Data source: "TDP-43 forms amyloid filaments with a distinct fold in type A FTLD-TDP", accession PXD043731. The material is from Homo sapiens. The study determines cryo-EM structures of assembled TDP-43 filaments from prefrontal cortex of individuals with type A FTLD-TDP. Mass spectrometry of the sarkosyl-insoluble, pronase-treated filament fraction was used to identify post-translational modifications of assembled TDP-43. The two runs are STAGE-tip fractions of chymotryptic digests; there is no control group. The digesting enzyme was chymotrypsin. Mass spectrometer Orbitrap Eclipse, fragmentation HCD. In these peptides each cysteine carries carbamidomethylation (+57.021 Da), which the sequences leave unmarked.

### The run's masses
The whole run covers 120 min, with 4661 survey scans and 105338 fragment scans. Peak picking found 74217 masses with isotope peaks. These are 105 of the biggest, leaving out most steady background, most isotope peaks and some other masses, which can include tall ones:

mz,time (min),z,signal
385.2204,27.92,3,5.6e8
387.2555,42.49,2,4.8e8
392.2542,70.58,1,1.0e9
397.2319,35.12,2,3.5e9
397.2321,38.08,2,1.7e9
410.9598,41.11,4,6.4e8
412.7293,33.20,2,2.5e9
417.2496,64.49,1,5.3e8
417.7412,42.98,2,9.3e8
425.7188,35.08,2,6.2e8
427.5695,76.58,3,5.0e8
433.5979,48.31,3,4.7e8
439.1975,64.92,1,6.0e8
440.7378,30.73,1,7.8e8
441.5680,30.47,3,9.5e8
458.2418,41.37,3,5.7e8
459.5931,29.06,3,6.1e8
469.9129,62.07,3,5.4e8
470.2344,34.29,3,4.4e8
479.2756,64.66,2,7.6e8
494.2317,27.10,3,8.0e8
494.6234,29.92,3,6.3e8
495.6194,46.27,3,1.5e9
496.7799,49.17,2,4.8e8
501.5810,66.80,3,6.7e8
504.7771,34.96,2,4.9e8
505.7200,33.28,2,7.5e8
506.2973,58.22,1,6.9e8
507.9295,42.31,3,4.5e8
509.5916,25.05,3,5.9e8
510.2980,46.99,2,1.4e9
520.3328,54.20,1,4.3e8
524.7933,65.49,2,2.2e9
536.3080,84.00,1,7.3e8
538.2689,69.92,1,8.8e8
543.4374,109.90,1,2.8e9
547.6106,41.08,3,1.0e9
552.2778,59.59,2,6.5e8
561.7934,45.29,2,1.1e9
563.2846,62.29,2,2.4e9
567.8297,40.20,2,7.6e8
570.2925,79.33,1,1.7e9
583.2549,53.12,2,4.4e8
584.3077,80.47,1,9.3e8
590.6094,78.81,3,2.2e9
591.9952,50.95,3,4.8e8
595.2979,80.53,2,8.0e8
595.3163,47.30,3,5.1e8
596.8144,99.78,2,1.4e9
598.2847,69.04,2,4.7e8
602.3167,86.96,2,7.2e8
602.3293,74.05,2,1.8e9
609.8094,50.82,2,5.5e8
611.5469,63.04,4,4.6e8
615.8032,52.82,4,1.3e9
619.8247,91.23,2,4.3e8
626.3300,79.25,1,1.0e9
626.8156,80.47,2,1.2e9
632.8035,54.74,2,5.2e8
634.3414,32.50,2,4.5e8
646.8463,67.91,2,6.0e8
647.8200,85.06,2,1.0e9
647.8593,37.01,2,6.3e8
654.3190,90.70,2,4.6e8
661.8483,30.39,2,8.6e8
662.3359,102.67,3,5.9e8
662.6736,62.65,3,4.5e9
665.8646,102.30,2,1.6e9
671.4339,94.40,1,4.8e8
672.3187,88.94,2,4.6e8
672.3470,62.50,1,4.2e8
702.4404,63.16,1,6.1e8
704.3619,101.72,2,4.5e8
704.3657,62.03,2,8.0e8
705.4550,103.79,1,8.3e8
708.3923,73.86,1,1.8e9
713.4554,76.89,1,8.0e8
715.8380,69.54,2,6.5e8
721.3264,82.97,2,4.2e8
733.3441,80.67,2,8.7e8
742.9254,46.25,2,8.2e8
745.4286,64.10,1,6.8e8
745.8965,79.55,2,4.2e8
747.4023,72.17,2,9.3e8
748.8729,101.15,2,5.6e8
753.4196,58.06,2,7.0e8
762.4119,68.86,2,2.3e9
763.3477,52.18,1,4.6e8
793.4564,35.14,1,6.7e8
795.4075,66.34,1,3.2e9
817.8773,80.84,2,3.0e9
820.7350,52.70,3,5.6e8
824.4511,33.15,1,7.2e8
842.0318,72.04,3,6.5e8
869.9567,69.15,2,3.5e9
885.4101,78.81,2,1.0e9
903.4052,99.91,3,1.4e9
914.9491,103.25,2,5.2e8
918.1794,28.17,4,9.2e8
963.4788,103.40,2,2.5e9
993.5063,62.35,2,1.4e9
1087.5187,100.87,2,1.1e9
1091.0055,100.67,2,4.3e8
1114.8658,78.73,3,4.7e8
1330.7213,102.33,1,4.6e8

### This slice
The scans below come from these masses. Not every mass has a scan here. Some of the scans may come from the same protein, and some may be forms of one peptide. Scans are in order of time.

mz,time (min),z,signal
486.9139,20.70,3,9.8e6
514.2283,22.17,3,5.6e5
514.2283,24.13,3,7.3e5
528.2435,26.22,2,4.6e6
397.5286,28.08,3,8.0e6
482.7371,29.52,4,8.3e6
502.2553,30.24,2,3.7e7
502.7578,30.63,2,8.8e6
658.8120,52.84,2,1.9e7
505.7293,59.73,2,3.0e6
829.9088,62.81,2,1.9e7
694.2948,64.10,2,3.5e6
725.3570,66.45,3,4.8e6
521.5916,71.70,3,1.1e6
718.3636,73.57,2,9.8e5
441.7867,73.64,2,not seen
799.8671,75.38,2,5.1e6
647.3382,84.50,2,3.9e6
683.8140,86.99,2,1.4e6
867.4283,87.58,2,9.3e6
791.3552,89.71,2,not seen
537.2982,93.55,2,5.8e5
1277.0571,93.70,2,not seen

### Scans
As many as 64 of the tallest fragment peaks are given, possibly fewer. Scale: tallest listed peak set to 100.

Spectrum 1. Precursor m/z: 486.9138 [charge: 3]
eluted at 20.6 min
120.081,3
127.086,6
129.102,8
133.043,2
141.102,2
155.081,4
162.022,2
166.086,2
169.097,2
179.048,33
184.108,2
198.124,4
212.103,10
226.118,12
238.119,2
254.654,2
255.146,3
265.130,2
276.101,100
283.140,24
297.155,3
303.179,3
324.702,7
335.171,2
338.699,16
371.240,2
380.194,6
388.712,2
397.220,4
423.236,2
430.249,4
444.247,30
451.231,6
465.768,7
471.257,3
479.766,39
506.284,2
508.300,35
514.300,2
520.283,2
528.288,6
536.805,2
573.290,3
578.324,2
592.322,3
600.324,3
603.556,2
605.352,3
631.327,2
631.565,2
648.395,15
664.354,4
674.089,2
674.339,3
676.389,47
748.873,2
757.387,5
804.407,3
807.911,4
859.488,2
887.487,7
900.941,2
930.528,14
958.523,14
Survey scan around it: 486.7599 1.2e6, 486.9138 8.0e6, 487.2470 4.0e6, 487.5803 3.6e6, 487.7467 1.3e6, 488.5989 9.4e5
Matched peaks: 133.043: imm C(cam), 141.102: int PA-28, 169.097: int PA, 179.048: y1, 184.108: int PN-28, 198.124: int PQ-28, 212.103: int PN, 226.118: int PQ, 254.654: b4^2, 276.101: y2, 283.140: int APN, 297.155: int APQ, 303.179: b5^2, 338.699: b6^2, 371.240: b3, 380.194: int PAPN, 444.247: b8^2, 451.231: int PAPNA, 471.257: b9-17^2, 479.766: b9^2, 508.300: b4, 528.288: b10^2, 592.322: b11^2, 605.352: b5, 648.395: a6, 676.389: b6, 859.488: a8, 887.487: b8, 930.528: a9, 958.523: b9
Best match: RTLHPAPNAPQPC (prob. 99%)
Source protein: 1-phosphatidylinositol 4,5-bisphosphate phosphodiesterase delta-3 (PLCD3, Q8N3E9)

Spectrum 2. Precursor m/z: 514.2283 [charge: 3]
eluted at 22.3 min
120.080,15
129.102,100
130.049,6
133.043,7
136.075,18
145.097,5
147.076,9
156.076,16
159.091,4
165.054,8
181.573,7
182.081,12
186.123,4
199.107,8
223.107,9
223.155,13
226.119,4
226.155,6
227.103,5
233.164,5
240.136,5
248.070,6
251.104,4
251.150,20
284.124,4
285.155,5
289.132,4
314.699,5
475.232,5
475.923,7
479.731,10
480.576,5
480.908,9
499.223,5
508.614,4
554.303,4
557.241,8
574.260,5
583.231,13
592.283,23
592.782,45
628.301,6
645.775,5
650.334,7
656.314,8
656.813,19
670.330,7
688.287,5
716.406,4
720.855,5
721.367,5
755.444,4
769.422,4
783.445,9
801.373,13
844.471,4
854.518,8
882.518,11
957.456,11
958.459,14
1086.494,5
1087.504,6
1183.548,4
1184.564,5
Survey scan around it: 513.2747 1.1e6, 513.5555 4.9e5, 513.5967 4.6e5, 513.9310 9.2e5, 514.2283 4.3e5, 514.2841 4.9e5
Matched peaks: 133.043: imm C(cam), 136.075: imm Y, 182.081: y1, 223.155: a2, 251.150: b2, 479.731: y7^2, 557.241: y4, 583.231: b5, 645.775: y10^2, 670.330: y5, 958.459: y7
Best match: HLGCN[Deamidated]CKIKSCY (prob. 90%)
Source protein: Metalloproteinase inhibitor 3 (TIMP3, P35625)

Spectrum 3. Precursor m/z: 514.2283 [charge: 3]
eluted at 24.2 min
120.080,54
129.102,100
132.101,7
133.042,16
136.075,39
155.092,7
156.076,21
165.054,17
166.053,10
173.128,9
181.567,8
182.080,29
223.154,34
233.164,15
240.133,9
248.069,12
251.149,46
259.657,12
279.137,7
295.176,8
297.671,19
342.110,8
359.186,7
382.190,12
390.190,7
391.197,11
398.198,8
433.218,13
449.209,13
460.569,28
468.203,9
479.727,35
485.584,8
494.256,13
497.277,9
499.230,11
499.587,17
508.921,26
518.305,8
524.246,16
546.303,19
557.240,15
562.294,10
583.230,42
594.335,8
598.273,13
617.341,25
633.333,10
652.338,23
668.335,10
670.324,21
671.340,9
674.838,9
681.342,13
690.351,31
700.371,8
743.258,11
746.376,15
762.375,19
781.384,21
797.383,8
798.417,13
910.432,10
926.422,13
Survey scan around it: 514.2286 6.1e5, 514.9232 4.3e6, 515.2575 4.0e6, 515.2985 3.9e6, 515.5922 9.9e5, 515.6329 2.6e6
Same precursor as scan 2, but 2 min later. Shared peaks include that scan's b2, b5, y1, y4, y5 and y7^2.
Matched peaks: 133.042: imm C(cam), 136.075: imm Y, 182.080: y1, 223.154: a2, 251.149: b2, 342.110: y2, 391.197: y6-17^2, 468.203: b4, 479.727: y7^2, 557.240: y4, 583.230: b5, 670.324: y5, 743.258: b6, 781.384: y6-17, 798.417: y6
Best match: HLGCN[Deamidated]CKIKSCY (prob. 99%)
Source protein: Metalloproteinase inhibitor 3 (TIMP3, P35625)

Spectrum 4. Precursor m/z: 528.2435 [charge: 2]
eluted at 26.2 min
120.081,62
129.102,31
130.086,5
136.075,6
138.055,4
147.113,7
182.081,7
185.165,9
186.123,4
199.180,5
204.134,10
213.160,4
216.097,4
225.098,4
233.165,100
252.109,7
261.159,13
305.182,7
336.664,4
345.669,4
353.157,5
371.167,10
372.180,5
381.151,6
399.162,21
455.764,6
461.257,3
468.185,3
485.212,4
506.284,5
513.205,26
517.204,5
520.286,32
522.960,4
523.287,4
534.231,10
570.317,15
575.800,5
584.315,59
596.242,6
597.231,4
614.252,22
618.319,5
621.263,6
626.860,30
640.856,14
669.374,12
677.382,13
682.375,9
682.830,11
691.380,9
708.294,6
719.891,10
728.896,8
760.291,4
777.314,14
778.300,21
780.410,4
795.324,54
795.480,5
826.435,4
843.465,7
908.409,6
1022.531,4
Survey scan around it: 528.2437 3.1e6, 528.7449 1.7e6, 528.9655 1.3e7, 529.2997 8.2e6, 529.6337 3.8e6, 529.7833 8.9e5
Matched peaks: 120.081: imm F, 136.075: imm Y, 182.081: y1, 233.165: a2, 261.159: b2, 353.157: int HNT, 399.162: int SSSH, 517.204: y4-17, 534.231: y4, 621.263: y5, 708.294: y6, 777.314: y7-18, 778.300: y7-17, 795.324: y7, 908.409: y8
Best match: FISSSHNTY (prob. 99%)
Source protein: 1-phosphatidylinositol 4,5-bisphosphate phosphodiesterase delta-3 (PLCD3, Q8N3E9) (or a close relative)

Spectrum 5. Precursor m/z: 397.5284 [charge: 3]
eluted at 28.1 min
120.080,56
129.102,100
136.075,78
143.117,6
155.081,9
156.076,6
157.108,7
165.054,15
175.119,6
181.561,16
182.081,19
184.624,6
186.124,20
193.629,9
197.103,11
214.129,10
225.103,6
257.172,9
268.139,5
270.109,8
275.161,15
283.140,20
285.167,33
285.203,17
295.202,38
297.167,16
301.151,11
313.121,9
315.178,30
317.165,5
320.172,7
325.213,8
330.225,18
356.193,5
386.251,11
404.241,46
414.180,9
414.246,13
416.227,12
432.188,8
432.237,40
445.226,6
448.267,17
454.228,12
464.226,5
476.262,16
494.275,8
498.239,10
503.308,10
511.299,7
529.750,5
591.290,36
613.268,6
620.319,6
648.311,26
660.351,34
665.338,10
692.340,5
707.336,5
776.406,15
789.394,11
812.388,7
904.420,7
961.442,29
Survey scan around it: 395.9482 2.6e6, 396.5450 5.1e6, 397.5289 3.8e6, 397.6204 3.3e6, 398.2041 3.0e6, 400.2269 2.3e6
Matched peaks: 136.075: imm Y, 182.081: y1, 297.167: b3-18, 313.121: y2, 315.178: b3, 386.251: a4, 414.246: b4, 498.239: y4, 613.268: y5, 692.340: b6
Best match: TGRVYDGKMY at M+1 (prob. 80%); GRVYDGKMYT at M+1 (prob. 15%)
Source protein: Metalloproteinase inhibitor 3 (TIMP3, P35625), if the peptide is right

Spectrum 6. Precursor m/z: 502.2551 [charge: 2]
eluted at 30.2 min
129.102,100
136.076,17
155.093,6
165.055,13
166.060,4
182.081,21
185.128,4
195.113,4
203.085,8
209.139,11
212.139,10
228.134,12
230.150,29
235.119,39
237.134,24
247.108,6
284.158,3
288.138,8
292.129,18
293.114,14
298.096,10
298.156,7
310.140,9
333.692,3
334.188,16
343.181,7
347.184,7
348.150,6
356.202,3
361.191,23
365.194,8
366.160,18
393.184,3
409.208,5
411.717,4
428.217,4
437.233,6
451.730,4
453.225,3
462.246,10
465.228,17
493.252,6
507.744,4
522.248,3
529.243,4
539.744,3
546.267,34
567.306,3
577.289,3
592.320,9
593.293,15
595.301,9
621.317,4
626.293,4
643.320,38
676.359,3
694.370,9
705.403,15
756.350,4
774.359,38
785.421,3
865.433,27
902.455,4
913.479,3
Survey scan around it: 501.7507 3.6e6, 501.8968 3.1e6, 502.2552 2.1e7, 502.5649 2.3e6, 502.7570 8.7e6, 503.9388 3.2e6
Matched peaks: 136.076: imm Y, 182.081: y1, 212.139: b2-18, 230.150: b2, 292.129: y2-18, 293.114: y2-17, 298.156: b5^2, 310.140: y2, 334.188: int PHV, 343.181: b3-18, 361.191: b3, 365.194: int HVQ, 366.160: int MPH, 409.208: y3, 411.717: b7^2, 451.730: y7^2, 462.246: int PHVQ, 465.228: int MPHV, 493.252: precursor-18^2, 529.243: y4-17, 546.267: y4, 567.306: a5, 577.289: b5-18, 595.301: b5, 626.293: y5-17, 643.320: y5, 676.359: b6-18, 694.370: b6, 774.359: y6, 902.455: y7
Best match: TKMPHVQY (prob. 99%)
Source protein: Metalloproteinase inhibitor 3 (TIMP3, P35625)

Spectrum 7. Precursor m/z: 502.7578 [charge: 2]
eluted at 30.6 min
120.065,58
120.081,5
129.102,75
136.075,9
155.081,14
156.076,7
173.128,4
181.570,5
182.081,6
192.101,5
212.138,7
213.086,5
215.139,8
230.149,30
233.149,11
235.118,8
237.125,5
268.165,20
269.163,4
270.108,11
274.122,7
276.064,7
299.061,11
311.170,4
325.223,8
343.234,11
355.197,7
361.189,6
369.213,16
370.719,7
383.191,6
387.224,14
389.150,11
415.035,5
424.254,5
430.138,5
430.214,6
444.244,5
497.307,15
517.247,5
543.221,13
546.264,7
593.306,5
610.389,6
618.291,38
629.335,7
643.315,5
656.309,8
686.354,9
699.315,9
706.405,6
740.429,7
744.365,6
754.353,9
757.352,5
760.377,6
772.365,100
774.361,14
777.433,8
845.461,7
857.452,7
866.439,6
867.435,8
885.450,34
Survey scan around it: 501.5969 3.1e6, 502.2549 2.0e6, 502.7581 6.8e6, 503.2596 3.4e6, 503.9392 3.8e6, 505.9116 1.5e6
Matched peaks: 120.065: y1, 155.081: int PG, 212.138: b2-18, 213.086: int DP, 215.139: y2-18, 230.149: b2, 233.149: y2, 268.165: int PGL, 270.108: int DPG, 274.122: int IC, 276.064: int CD, 325.223: b3-18, 343.234: b3, 369.213: y4-18, 383.191: int DPGL, 387.224: y4, 389.150: int ICD, 430.138: int CDPG, 517.247: int KICD, 618.291: b5, 754.353: b7-18, 757.352: y7-18, 772.365: b7, 857.452: a8, 867.435: b8-18, 885.450: b8
Best match: TKICDPGLT (prob. 85%); something unlisted (prob. 15%)

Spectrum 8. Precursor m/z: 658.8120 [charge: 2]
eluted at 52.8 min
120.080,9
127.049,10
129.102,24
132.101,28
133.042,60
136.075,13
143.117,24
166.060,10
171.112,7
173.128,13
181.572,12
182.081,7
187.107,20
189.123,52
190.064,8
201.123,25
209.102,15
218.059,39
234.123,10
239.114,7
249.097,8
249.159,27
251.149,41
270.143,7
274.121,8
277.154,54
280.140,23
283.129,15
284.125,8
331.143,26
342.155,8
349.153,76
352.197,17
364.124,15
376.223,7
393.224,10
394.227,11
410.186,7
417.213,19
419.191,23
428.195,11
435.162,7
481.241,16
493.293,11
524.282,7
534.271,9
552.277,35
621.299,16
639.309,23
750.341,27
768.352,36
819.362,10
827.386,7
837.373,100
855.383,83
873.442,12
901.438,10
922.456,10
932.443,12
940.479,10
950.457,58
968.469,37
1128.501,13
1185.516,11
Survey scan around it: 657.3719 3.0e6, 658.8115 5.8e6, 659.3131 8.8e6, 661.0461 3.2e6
Matched peaks: 132.101: y1, 133.042: imm C(cam), 171.112: y2-18, 173.128: int SL-28, 189.123: y2, 190.064: int CG-28, 201.123: int SL, 218.059: int CG, 239.114: int HT, 251.149: b2, 274.121: int LC, 331.143: y3-18, 349.153: y3, 352.197: b3, 419.191: b8-18^2, 428.195: b8^2, 481.241: b4, 524.282: a5, 534.271: b5-18, 552.277: b5, 621.299: b6-18, 639.309: b6, 750.341: b7-18, 768.352: b7, 827.386: a8, 837.373: b8-18, 855.383: b8, 950.457: b9-18, 968.469: b9, 1128.501: b10, 1185.516: b11
Best match: IHTEASESLCGL (prob. 99%)
Source protein: Metalloproteinase inhibitor 3 (TIMP3, P35625)

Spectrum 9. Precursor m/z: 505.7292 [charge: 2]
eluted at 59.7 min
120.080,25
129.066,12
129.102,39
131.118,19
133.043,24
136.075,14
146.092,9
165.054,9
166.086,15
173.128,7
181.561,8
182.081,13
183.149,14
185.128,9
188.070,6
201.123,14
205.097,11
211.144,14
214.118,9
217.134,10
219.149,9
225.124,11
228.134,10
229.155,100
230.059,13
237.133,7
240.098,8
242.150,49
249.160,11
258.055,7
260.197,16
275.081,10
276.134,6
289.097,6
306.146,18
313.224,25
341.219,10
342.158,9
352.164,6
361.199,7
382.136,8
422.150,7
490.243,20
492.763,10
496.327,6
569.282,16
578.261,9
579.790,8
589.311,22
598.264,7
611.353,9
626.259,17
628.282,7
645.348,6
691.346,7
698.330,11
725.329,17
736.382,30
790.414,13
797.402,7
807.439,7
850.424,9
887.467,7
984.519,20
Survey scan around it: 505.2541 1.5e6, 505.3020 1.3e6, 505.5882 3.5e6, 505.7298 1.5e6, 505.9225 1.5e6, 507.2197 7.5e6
Matched peaks: 120.080: imm F, 133.043: a1, 205.097: y1, 258.055: b2-17, 275.081: b2, 361.199: y2, 422.150: b3, 490.243: y3, 589.311: y4, 736.382: y5, 850.424: y6
Best match: CNFVERW (prob. 99%)
Source protein: Metalloproteinase inhibitor 3 (TIMP3, P35625)

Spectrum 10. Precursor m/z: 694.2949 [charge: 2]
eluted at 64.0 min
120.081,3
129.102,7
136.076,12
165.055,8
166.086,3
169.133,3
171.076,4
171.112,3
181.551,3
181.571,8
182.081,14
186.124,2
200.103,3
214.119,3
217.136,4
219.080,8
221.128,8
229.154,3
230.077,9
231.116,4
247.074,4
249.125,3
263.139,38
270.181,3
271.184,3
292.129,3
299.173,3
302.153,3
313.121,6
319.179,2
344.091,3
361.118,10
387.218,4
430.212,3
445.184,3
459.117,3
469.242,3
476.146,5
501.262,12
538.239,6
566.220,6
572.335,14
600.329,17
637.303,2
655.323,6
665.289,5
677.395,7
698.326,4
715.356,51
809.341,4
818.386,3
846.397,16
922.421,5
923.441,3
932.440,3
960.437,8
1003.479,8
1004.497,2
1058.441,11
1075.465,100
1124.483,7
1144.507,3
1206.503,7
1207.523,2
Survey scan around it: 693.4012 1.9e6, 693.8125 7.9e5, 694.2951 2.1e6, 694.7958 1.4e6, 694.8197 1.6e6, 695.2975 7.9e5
Matched peaks: 136.076: imm Y, 182.081: y1, 186.124: int VN-28, 214.119: int VN, 219.080: int DM-28, 230.077: int ND, 231.116: int MV, 247.074: int DM, 313.121: y2, 361.118: int DMN, 387.218: b3, 476.146: int DMND, 501.262: b4, 538.239: b9^2, 572.335: a5, 600.329: b5, 698.326: b6-17, 715.356: b6, 846.397: b7, 932.440: a8, 960.437: b8, 1058.441: b9-17, 1075.465: b9, 1206.503: b10
Best match: RMVNVDMNDMY (prob. 99%)
Source protein: 1-phosphatidylinositol 4,5-bisphosphate phosphodiesterase delta-3 (PLCD3, Q8N3E9)
Probable second peptide in the scan: SPEHDVSGISDPF [z=2] - 166.086: y1, 263.139: y2, 566.220: b5, 665.289: b6, 809.341: b8, 922.421: b9, 1124.483: b11

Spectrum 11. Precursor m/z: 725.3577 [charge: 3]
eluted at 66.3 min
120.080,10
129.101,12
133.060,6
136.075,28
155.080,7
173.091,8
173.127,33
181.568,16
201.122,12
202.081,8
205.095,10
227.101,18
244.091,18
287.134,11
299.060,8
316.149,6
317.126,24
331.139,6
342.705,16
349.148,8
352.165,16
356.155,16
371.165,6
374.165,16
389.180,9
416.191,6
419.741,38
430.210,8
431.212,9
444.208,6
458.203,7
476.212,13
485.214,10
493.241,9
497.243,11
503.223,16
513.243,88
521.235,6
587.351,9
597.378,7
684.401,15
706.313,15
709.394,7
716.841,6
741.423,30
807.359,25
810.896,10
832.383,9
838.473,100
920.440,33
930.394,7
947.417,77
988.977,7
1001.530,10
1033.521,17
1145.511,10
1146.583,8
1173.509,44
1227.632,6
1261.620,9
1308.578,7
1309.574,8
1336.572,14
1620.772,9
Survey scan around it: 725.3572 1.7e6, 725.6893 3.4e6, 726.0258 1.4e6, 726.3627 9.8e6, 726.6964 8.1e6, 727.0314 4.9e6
Matched peaks: 120.080: imm F, 136.075: imm Y, 155.080: int PG, 227.101: int PE, 342.705: y6^2, 419.741: y8^2, 497.243: b4, 587.351: y5, 684.401: y6, 741.423: y7, 832.383: b7, 838.473: y8, 930.394: b8-17, 947.417: b8, 1001.530: y9, 1145.511: a10, 1173.509: b10, 1227.632: y11, 1308.578: a11, 1309.574: a11 isotope, 1336.572: b11
Best match: RQPDSTFDPEYPGPPRTTL (prob. 90%)
Source protein: 1-phosphatidylinositol 4,5-bisphosphate phosphodiesterase delta-3 (PLCD3, Q8N3E9)

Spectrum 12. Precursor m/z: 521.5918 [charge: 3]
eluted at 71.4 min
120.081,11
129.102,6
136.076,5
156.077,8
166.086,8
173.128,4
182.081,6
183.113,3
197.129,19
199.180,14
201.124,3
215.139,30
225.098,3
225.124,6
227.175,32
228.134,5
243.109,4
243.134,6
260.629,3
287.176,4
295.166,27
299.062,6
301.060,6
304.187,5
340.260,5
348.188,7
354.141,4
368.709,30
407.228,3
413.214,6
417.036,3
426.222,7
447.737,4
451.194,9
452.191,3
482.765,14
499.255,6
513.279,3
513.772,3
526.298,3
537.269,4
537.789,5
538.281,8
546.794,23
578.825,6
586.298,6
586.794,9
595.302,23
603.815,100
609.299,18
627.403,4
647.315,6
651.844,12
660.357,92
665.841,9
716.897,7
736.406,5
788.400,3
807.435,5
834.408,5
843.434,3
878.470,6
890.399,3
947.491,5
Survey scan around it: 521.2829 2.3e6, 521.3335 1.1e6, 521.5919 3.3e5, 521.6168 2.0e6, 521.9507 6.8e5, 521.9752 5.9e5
Matched peaks: 120.081: imm F, 156.077: y1, 225.098: b2, 354.141: b3, 413.214: y4, 451.194: b4, 499.255: y9-18^2, 526.298: y5, 647.315: b6, 788.400: y7, 890.399: b8
Best match: SHEPPVQDFISAVH (prob. 90%)
Source protein: Huntingtin (HTT, P42858)

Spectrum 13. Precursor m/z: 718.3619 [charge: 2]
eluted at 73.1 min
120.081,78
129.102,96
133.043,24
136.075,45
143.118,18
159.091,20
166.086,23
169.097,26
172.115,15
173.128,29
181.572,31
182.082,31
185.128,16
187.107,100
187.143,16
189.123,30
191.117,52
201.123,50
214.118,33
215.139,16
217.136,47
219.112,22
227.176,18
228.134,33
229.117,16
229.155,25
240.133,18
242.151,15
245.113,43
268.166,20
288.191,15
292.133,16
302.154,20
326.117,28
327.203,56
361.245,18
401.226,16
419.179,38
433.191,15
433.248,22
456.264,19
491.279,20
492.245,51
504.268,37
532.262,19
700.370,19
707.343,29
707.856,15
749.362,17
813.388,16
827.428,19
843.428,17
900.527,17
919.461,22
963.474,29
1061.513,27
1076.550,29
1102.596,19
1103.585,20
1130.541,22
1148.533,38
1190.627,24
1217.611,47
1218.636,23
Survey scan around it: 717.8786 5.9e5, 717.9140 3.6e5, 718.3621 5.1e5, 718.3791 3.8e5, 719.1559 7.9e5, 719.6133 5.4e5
Matched peaks: 120.081: imm F, 189.123: y2, 191.117: a2, 219.112: b2, 288.191: y3, 900.527: y9, 1102.596: y11, 1148.533: b11, 1217.611: y12
Best match: AFDSDGQRLASVGL (prob. 90%)
Source protein: Echinoderm microtubule-associated protein-like 6 (EML6, Q6ZMW3)

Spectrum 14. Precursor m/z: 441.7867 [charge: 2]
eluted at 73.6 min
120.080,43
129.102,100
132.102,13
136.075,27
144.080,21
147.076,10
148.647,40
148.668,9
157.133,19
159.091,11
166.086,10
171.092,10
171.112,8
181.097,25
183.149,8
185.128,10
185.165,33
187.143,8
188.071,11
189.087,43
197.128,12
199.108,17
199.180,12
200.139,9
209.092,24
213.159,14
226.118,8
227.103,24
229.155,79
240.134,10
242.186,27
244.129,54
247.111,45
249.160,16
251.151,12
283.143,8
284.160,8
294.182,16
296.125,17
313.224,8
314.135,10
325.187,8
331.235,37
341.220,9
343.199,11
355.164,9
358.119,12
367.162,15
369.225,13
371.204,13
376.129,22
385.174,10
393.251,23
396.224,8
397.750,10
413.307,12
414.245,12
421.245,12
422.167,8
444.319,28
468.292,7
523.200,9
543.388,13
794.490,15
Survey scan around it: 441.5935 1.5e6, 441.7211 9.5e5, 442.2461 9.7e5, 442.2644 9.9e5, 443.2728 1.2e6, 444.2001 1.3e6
Matched peaks: 132.102: y1, 185.128: y2-18, 199.108: a2, 209.092: b2-18, 227.103: b2, 313.224: y3-18, 331.235: y3, 421.245: b4-18, 444.319: y4, 543.388: y5
Best match: EPLVIKAL (prob. 90%)
Source protein: Huntingtin (HTT, P42858)

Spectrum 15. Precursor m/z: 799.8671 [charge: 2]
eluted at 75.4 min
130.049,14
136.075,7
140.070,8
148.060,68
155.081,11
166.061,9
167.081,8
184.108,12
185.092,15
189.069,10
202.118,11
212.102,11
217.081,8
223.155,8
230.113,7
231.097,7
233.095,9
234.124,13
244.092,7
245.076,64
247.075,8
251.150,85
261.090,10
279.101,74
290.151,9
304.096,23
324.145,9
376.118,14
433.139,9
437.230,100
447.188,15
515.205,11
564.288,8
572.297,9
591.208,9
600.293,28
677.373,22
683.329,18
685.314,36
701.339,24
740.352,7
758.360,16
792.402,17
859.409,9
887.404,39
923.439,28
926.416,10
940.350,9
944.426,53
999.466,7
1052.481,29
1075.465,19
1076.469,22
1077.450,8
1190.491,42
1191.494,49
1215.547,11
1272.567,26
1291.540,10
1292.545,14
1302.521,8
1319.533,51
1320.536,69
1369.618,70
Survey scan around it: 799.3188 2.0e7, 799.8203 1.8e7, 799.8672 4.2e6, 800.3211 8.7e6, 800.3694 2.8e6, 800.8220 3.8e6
Matched peaks: 136.075: imm Y, 202.118: a2, 212.102: b2-18, 230.113: b2, 564.288: y5, 677.373: y6, 685.314: y12^2, 792.402: y7, 923.439: y8, 1052.481: y9, 1215.547: y10, 1272.567: y11, 1369.618: y12
Best match: QTPGYEMDLNAGRF (prob. 99%)
Source protein: 1-phosphatidylinositol 4,5-bisphosphate phosphodiesterase delta-3 (PLCD3, Q8N3E9)

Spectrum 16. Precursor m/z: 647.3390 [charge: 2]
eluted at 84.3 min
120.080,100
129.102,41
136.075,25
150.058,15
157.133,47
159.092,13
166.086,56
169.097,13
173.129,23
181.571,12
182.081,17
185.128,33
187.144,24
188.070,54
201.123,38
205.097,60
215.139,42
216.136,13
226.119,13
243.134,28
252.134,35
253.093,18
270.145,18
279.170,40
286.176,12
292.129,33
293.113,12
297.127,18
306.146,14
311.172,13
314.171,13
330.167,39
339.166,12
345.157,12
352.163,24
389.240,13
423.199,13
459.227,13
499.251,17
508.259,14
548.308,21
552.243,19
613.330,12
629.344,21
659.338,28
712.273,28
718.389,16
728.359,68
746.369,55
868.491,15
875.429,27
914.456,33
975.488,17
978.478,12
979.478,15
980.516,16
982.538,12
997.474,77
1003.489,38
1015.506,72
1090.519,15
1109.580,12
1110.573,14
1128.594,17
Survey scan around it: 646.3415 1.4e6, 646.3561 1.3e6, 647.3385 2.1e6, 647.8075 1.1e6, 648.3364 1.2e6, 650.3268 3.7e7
Matched peaks: 120.080: imm F, 166.086: y1, 216.136: b2, 252.134: int PAT-18, 270.145: int PAT, 279.170: y2, 286.176: int ATL, 330.167: b7^2, 459.227: b5, 499.251: b11-18^2, 508.259: b11^2, 548.308: y5, 659.338: b7, 728.359: b8-18, 746.369: b8, 914.456: b10, 1015.506: b11, 1110.573: b12-18, 1128.594: b12
Best match: SKDGASLSPATLF (prob. 99%)
Source protein: 1-phosphatidylinositol 4,5-bisphosphate phosphodiesterase delta-3 (PLCD3, Q8N3E9)

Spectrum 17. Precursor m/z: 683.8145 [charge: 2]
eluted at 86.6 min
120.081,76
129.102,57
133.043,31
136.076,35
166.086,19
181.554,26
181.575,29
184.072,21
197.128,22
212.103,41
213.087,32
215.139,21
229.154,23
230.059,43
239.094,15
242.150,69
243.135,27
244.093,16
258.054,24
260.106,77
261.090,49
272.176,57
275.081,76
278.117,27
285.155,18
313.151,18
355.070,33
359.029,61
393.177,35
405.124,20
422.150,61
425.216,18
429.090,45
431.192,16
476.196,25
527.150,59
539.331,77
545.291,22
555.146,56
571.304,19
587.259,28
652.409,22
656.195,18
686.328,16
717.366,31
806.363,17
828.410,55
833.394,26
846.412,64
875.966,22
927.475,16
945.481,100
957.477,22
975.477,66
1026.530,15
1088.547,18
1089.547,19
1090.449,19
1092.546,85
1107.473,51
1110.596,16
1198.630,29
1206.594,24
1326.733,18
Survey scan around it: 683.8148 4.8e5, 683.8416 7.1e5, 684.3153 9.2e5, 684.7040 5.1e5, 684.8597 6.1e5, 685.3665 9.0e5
Against scan 9, this peptide measures about 356.17 Da heavier. The peaks in common include scan 9's b2 and b3. Shifted by that mass: scan 9's y2 to 717.366 (y5 here), y3 to 846.412 (y6 here), y4 to 945.481 (y7 here), y5 to 1092.546 (y8 here), y6 to 1206.594 (y9 here).
Matched peaks: 120.081: imm F, 133.043: a1, 242.150: y2-18, 243.135: y2-17, 258.054: b2-17, 275.081: b2, 405.124: b3-17, 422.150: b3, 571.304: int VERW, 587.259: int ERWD, 717.366: y5, 806.363: b6, 828.410: y6-18, 846.412: y6, 927.475: y7-18, 945.481: y7, 1090.449: b8-17, 1092.546: y8, 1107.473: b8, 1206.594: y9
Best match: CNFVERWDQL (prob. 99%)
Source protein: Metalloproteinase inhibitor 3 (TIMP3, P35625)

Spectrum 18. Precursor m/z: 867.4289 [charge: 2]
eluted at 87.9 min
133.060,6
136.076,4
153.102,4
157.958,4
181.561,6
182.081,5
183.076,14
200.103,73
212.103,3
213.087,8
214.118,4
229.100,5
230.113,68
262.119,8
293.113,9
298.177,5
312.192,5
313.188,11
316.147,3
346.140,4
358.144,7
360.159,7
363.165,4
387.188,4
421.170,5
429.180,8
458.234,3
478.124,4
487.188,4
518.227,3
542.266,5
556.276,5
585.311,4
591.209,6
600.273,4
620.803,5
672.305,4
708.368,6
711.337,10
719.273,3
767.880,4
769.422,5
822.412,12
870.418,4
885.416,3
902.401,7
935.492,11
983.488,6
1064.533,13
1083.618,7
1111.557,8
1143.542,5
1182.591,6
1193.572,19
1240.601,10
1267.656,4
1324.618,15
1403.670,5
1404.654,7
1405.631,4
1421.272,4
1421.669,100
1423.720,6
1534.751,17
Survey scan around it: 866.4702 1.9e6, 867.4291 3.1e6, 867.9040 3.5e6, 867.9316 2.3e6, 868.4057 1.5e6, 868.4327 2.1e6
Matched peaks: 136.076: imm Y, 182.081: y1, 183.076: b2-17, 200.103: b2, 229.100: int PM, 293.113: y2-18, 313.188: b3, 358.144: int PME, 421.170: y3-18, 487.188: int PMEE, 600.273: int PMEEL, 708.368: y5, 711.337: y11^2, 767.880: y12^2, 822.412: y6, 935.492: y7, 1064.533: y8, 1182.591: b10, 1193.572: y9, 1324.618: y10, 1403.670: y11-18, 1404.654: y11-17, 1421.669: y11, 1423.720: b12, 1534.751: y12
Best match: AQLPMEELNRIQEY (prob. 99%)
Source protein: Huntingtin (HTT, P42858)

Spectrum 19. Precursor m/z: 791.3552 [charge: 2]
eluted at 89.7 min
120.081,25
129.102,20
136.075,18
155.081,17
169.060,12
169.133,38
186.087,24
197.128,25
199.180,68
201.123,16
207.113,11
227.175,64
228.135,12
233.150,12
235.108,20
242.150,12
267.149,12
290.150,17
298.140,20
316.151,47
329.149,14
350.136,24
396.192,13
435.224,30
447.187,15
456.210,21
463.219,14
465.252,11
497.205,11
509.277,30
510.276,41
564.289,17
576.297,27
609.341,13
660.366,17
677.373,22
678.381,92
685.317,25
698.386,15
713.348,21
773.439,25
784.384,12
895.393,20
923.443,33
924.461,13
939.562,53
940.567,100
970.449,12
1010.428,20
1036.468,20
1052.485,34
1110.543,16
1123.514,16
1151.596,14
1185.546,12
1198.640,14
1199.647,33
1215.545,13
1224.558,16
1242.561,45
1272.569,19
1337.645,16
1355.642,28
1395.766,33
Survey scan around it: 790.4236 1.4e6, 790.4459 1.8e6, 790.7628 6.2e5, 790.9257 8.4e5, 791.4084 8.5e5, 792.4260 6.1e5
Compared with scan 15, the neutral mass is about 17.02 Da lighter. Recurring here: scan 15's y5, y6, y8, y9, y10, y11 and y12^2.
Matched peaks: 120.081: imm F, 136.075: imm Y, 350.136: b4-17, 564.289: y5, 677.373: y6, 685.317: y12^2, 923.443: y8, 1052.485: y9, 1215.545: y10, 1272.569: y11
Best match: [Gln->pyro-Glu]-QTPGYEMDLNAGRF (prob. 90%)
Source protein: 1-phosphatidylinositol 4,5-bisphosphate phosphodiesterase delta-3 (PLCD3, Q8N3E9)

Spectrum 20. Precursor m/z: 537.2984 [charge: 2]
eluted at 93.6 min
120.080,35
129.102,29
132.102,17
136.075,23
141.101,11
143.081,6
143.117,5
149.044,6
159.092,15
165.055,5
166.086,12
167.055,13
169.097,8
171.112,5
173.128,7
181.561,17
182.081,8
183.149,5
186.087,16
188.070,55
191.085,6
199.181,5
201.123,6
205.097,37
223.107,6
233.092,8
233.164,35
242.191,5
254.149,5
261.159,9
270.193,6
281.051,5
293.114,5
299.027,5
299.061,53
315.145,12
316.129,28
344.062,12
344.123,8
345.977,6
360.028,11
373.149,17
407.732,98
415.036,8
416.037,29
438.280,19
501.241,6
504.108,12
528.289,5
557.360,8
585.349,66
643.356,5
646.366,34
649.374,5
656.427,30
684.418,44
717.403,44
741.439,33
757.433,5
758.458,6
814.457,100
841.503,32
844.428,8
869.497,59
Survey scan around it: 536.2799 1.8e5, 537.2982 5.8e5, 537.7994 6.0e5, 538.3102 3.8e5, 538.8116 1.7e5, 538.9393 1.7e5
Matched peaks: 120.080: imm F, 159.092: imm W, 205.097: y1, 270.193: b2, 315.145: y2-18, 316.129: y2-17, 373.149: y3-17, 438.280: b4, 528.289: precursor-18^2, 585.349: b5, 656.427: a6, 684.418: b6, 741.439: b7, 841.503: a8, 869.497: b8
Best match: RLPAFVGQW (prob. 99%)
Source protein: Collagen alpha-1(XVIII) chain (COL18A1, P39060)

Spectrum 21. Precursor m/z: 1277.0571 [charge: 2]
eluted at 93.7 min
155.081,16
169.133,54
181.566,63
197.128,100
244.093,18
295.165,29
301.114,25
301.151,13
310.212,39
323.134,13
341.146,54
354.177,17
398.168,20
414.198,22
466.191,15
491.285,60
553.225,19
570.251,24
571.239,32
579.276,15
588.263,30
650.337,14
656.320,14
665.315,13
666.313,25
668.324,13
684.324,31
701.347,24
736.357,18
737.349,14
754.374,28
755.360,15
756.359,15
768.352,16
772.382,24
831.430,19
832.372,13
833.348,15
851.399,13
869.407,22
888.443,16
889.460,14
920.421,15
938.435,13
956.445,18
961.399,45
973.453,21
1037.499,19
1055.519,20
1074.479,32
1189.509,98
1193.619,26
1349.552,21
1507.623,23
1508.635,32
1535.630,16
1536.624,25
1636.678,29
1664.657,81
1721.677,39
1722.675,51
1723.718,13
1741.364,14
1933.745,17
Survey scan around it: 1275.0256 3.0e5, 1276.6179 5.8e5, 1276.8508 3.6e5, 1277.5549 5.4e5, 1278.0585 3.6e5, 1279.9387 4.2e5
Matched peaks: 244.093: int GGE, 295.165: y2, 310.212: int PVI, 341.146: int EGPG, 491.285: y4, 831.430: y8, 888.443: y9, 961.399: b8, 1074.479: b9, 1189.509: b10, 1349.552: b11, 1507.623: a12, 1508.635: a12 isotope, 1535.630: b12, 1536.624: b12 isotope, 1664.657: b13, 1721.677: b14, 1722.675: b14 isotope
Best match: AQGCRCVELDCWEGPGGEPVIY at M+1 (prob. 90%)
Source protein: 1-phosphatidylinositol 4,5-bisphosphate phosphodiesterase delta-3 (PLCD3, Q8N3E9)

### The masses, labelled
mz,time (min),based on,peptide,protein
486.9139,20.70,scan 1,RTLHPAPNAPQPC,PLCD3
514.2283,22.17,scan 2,HLGCN[Deamidated]CKIKSCY,TIMP3
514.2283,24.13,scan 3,HLGCN[Deamidated]CKIKSCY,TIMP3
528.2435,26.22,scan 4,FISSSHNTY,PLCD3 (or a close relative)
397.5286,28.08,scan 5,TGRVYDGKMY at M+1 (uncertain),"TIMP3, if the peptide is right"
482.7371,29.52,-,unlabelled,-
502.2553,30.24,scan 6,TKMPHVQY,TIMP3
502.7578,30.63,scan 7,TKICDPGLT,-
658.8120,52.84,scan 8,IHTEASESLCGL,TIMP3
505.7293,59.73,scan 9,CNFVERW,TIMP3
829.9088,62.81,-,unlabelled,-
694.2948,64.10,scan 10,RMVNVDMNDMY,PLCD3
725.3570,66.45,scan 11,RQPDSTFDPEYPGPPRTTL,PLCD3
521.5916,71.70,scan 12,SHEPPVQDFISAVH,HTT
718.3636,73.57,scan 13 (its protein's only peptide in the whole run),AFDSDGQRLASVGL,EML6 (rests on one peptide)
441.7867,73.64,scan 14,EPLVIKAL,HTT
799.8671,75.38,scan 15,QTPGYEMDLNAGRF,PLCD3
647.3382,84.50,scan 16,SKDGASLSPATLF,PLCD3
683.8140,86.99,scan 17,CNFVERWDQL,TIMP3
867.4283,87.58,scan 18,AQLPMEELNRIQEY,HTT
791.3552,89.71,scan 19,[Gln->pyro-Glu]-QTPGYEMDLNAGRF,PLCD3
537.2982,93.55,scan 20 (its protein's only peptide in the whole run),RLPAFVGQW,COL18A1 (rests on one peptide)
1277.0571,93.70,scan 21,AQGCRCVELDCWEGPGGEPVIY at M+1,PLCD3

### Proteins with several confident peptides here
- Scans 1, 4, 10, 11, 15, 16, 19 and 21: 7 peptides of 1-phosphatidylinositol 4,5-bisphosphate phosphodiesterase delta-3 (PLCD3, Q8N3E9). These scans cover residues 212-222, 347-355, 375-396, 541-553, 615-628, 644-662 and 769-781 of its 789 residues. 1 of the peptides could also come from a close relative.
- Scans 2, 3, 6, 8, 9 and 17: 5 peptides of Metalloproteinase inhibitor 3 (TIMP3, P35625). These scans cover residues 74-93, 118-127 and 140-151 of its 211 residues. Scan 5 may belong here too.
- Scans 12, 14 and 18: 3 peptides of Huntingtin (HTT, P42858). These scans cover residues 1426-1433, 1931-1944 and 2029-2042 of its 3142 residues.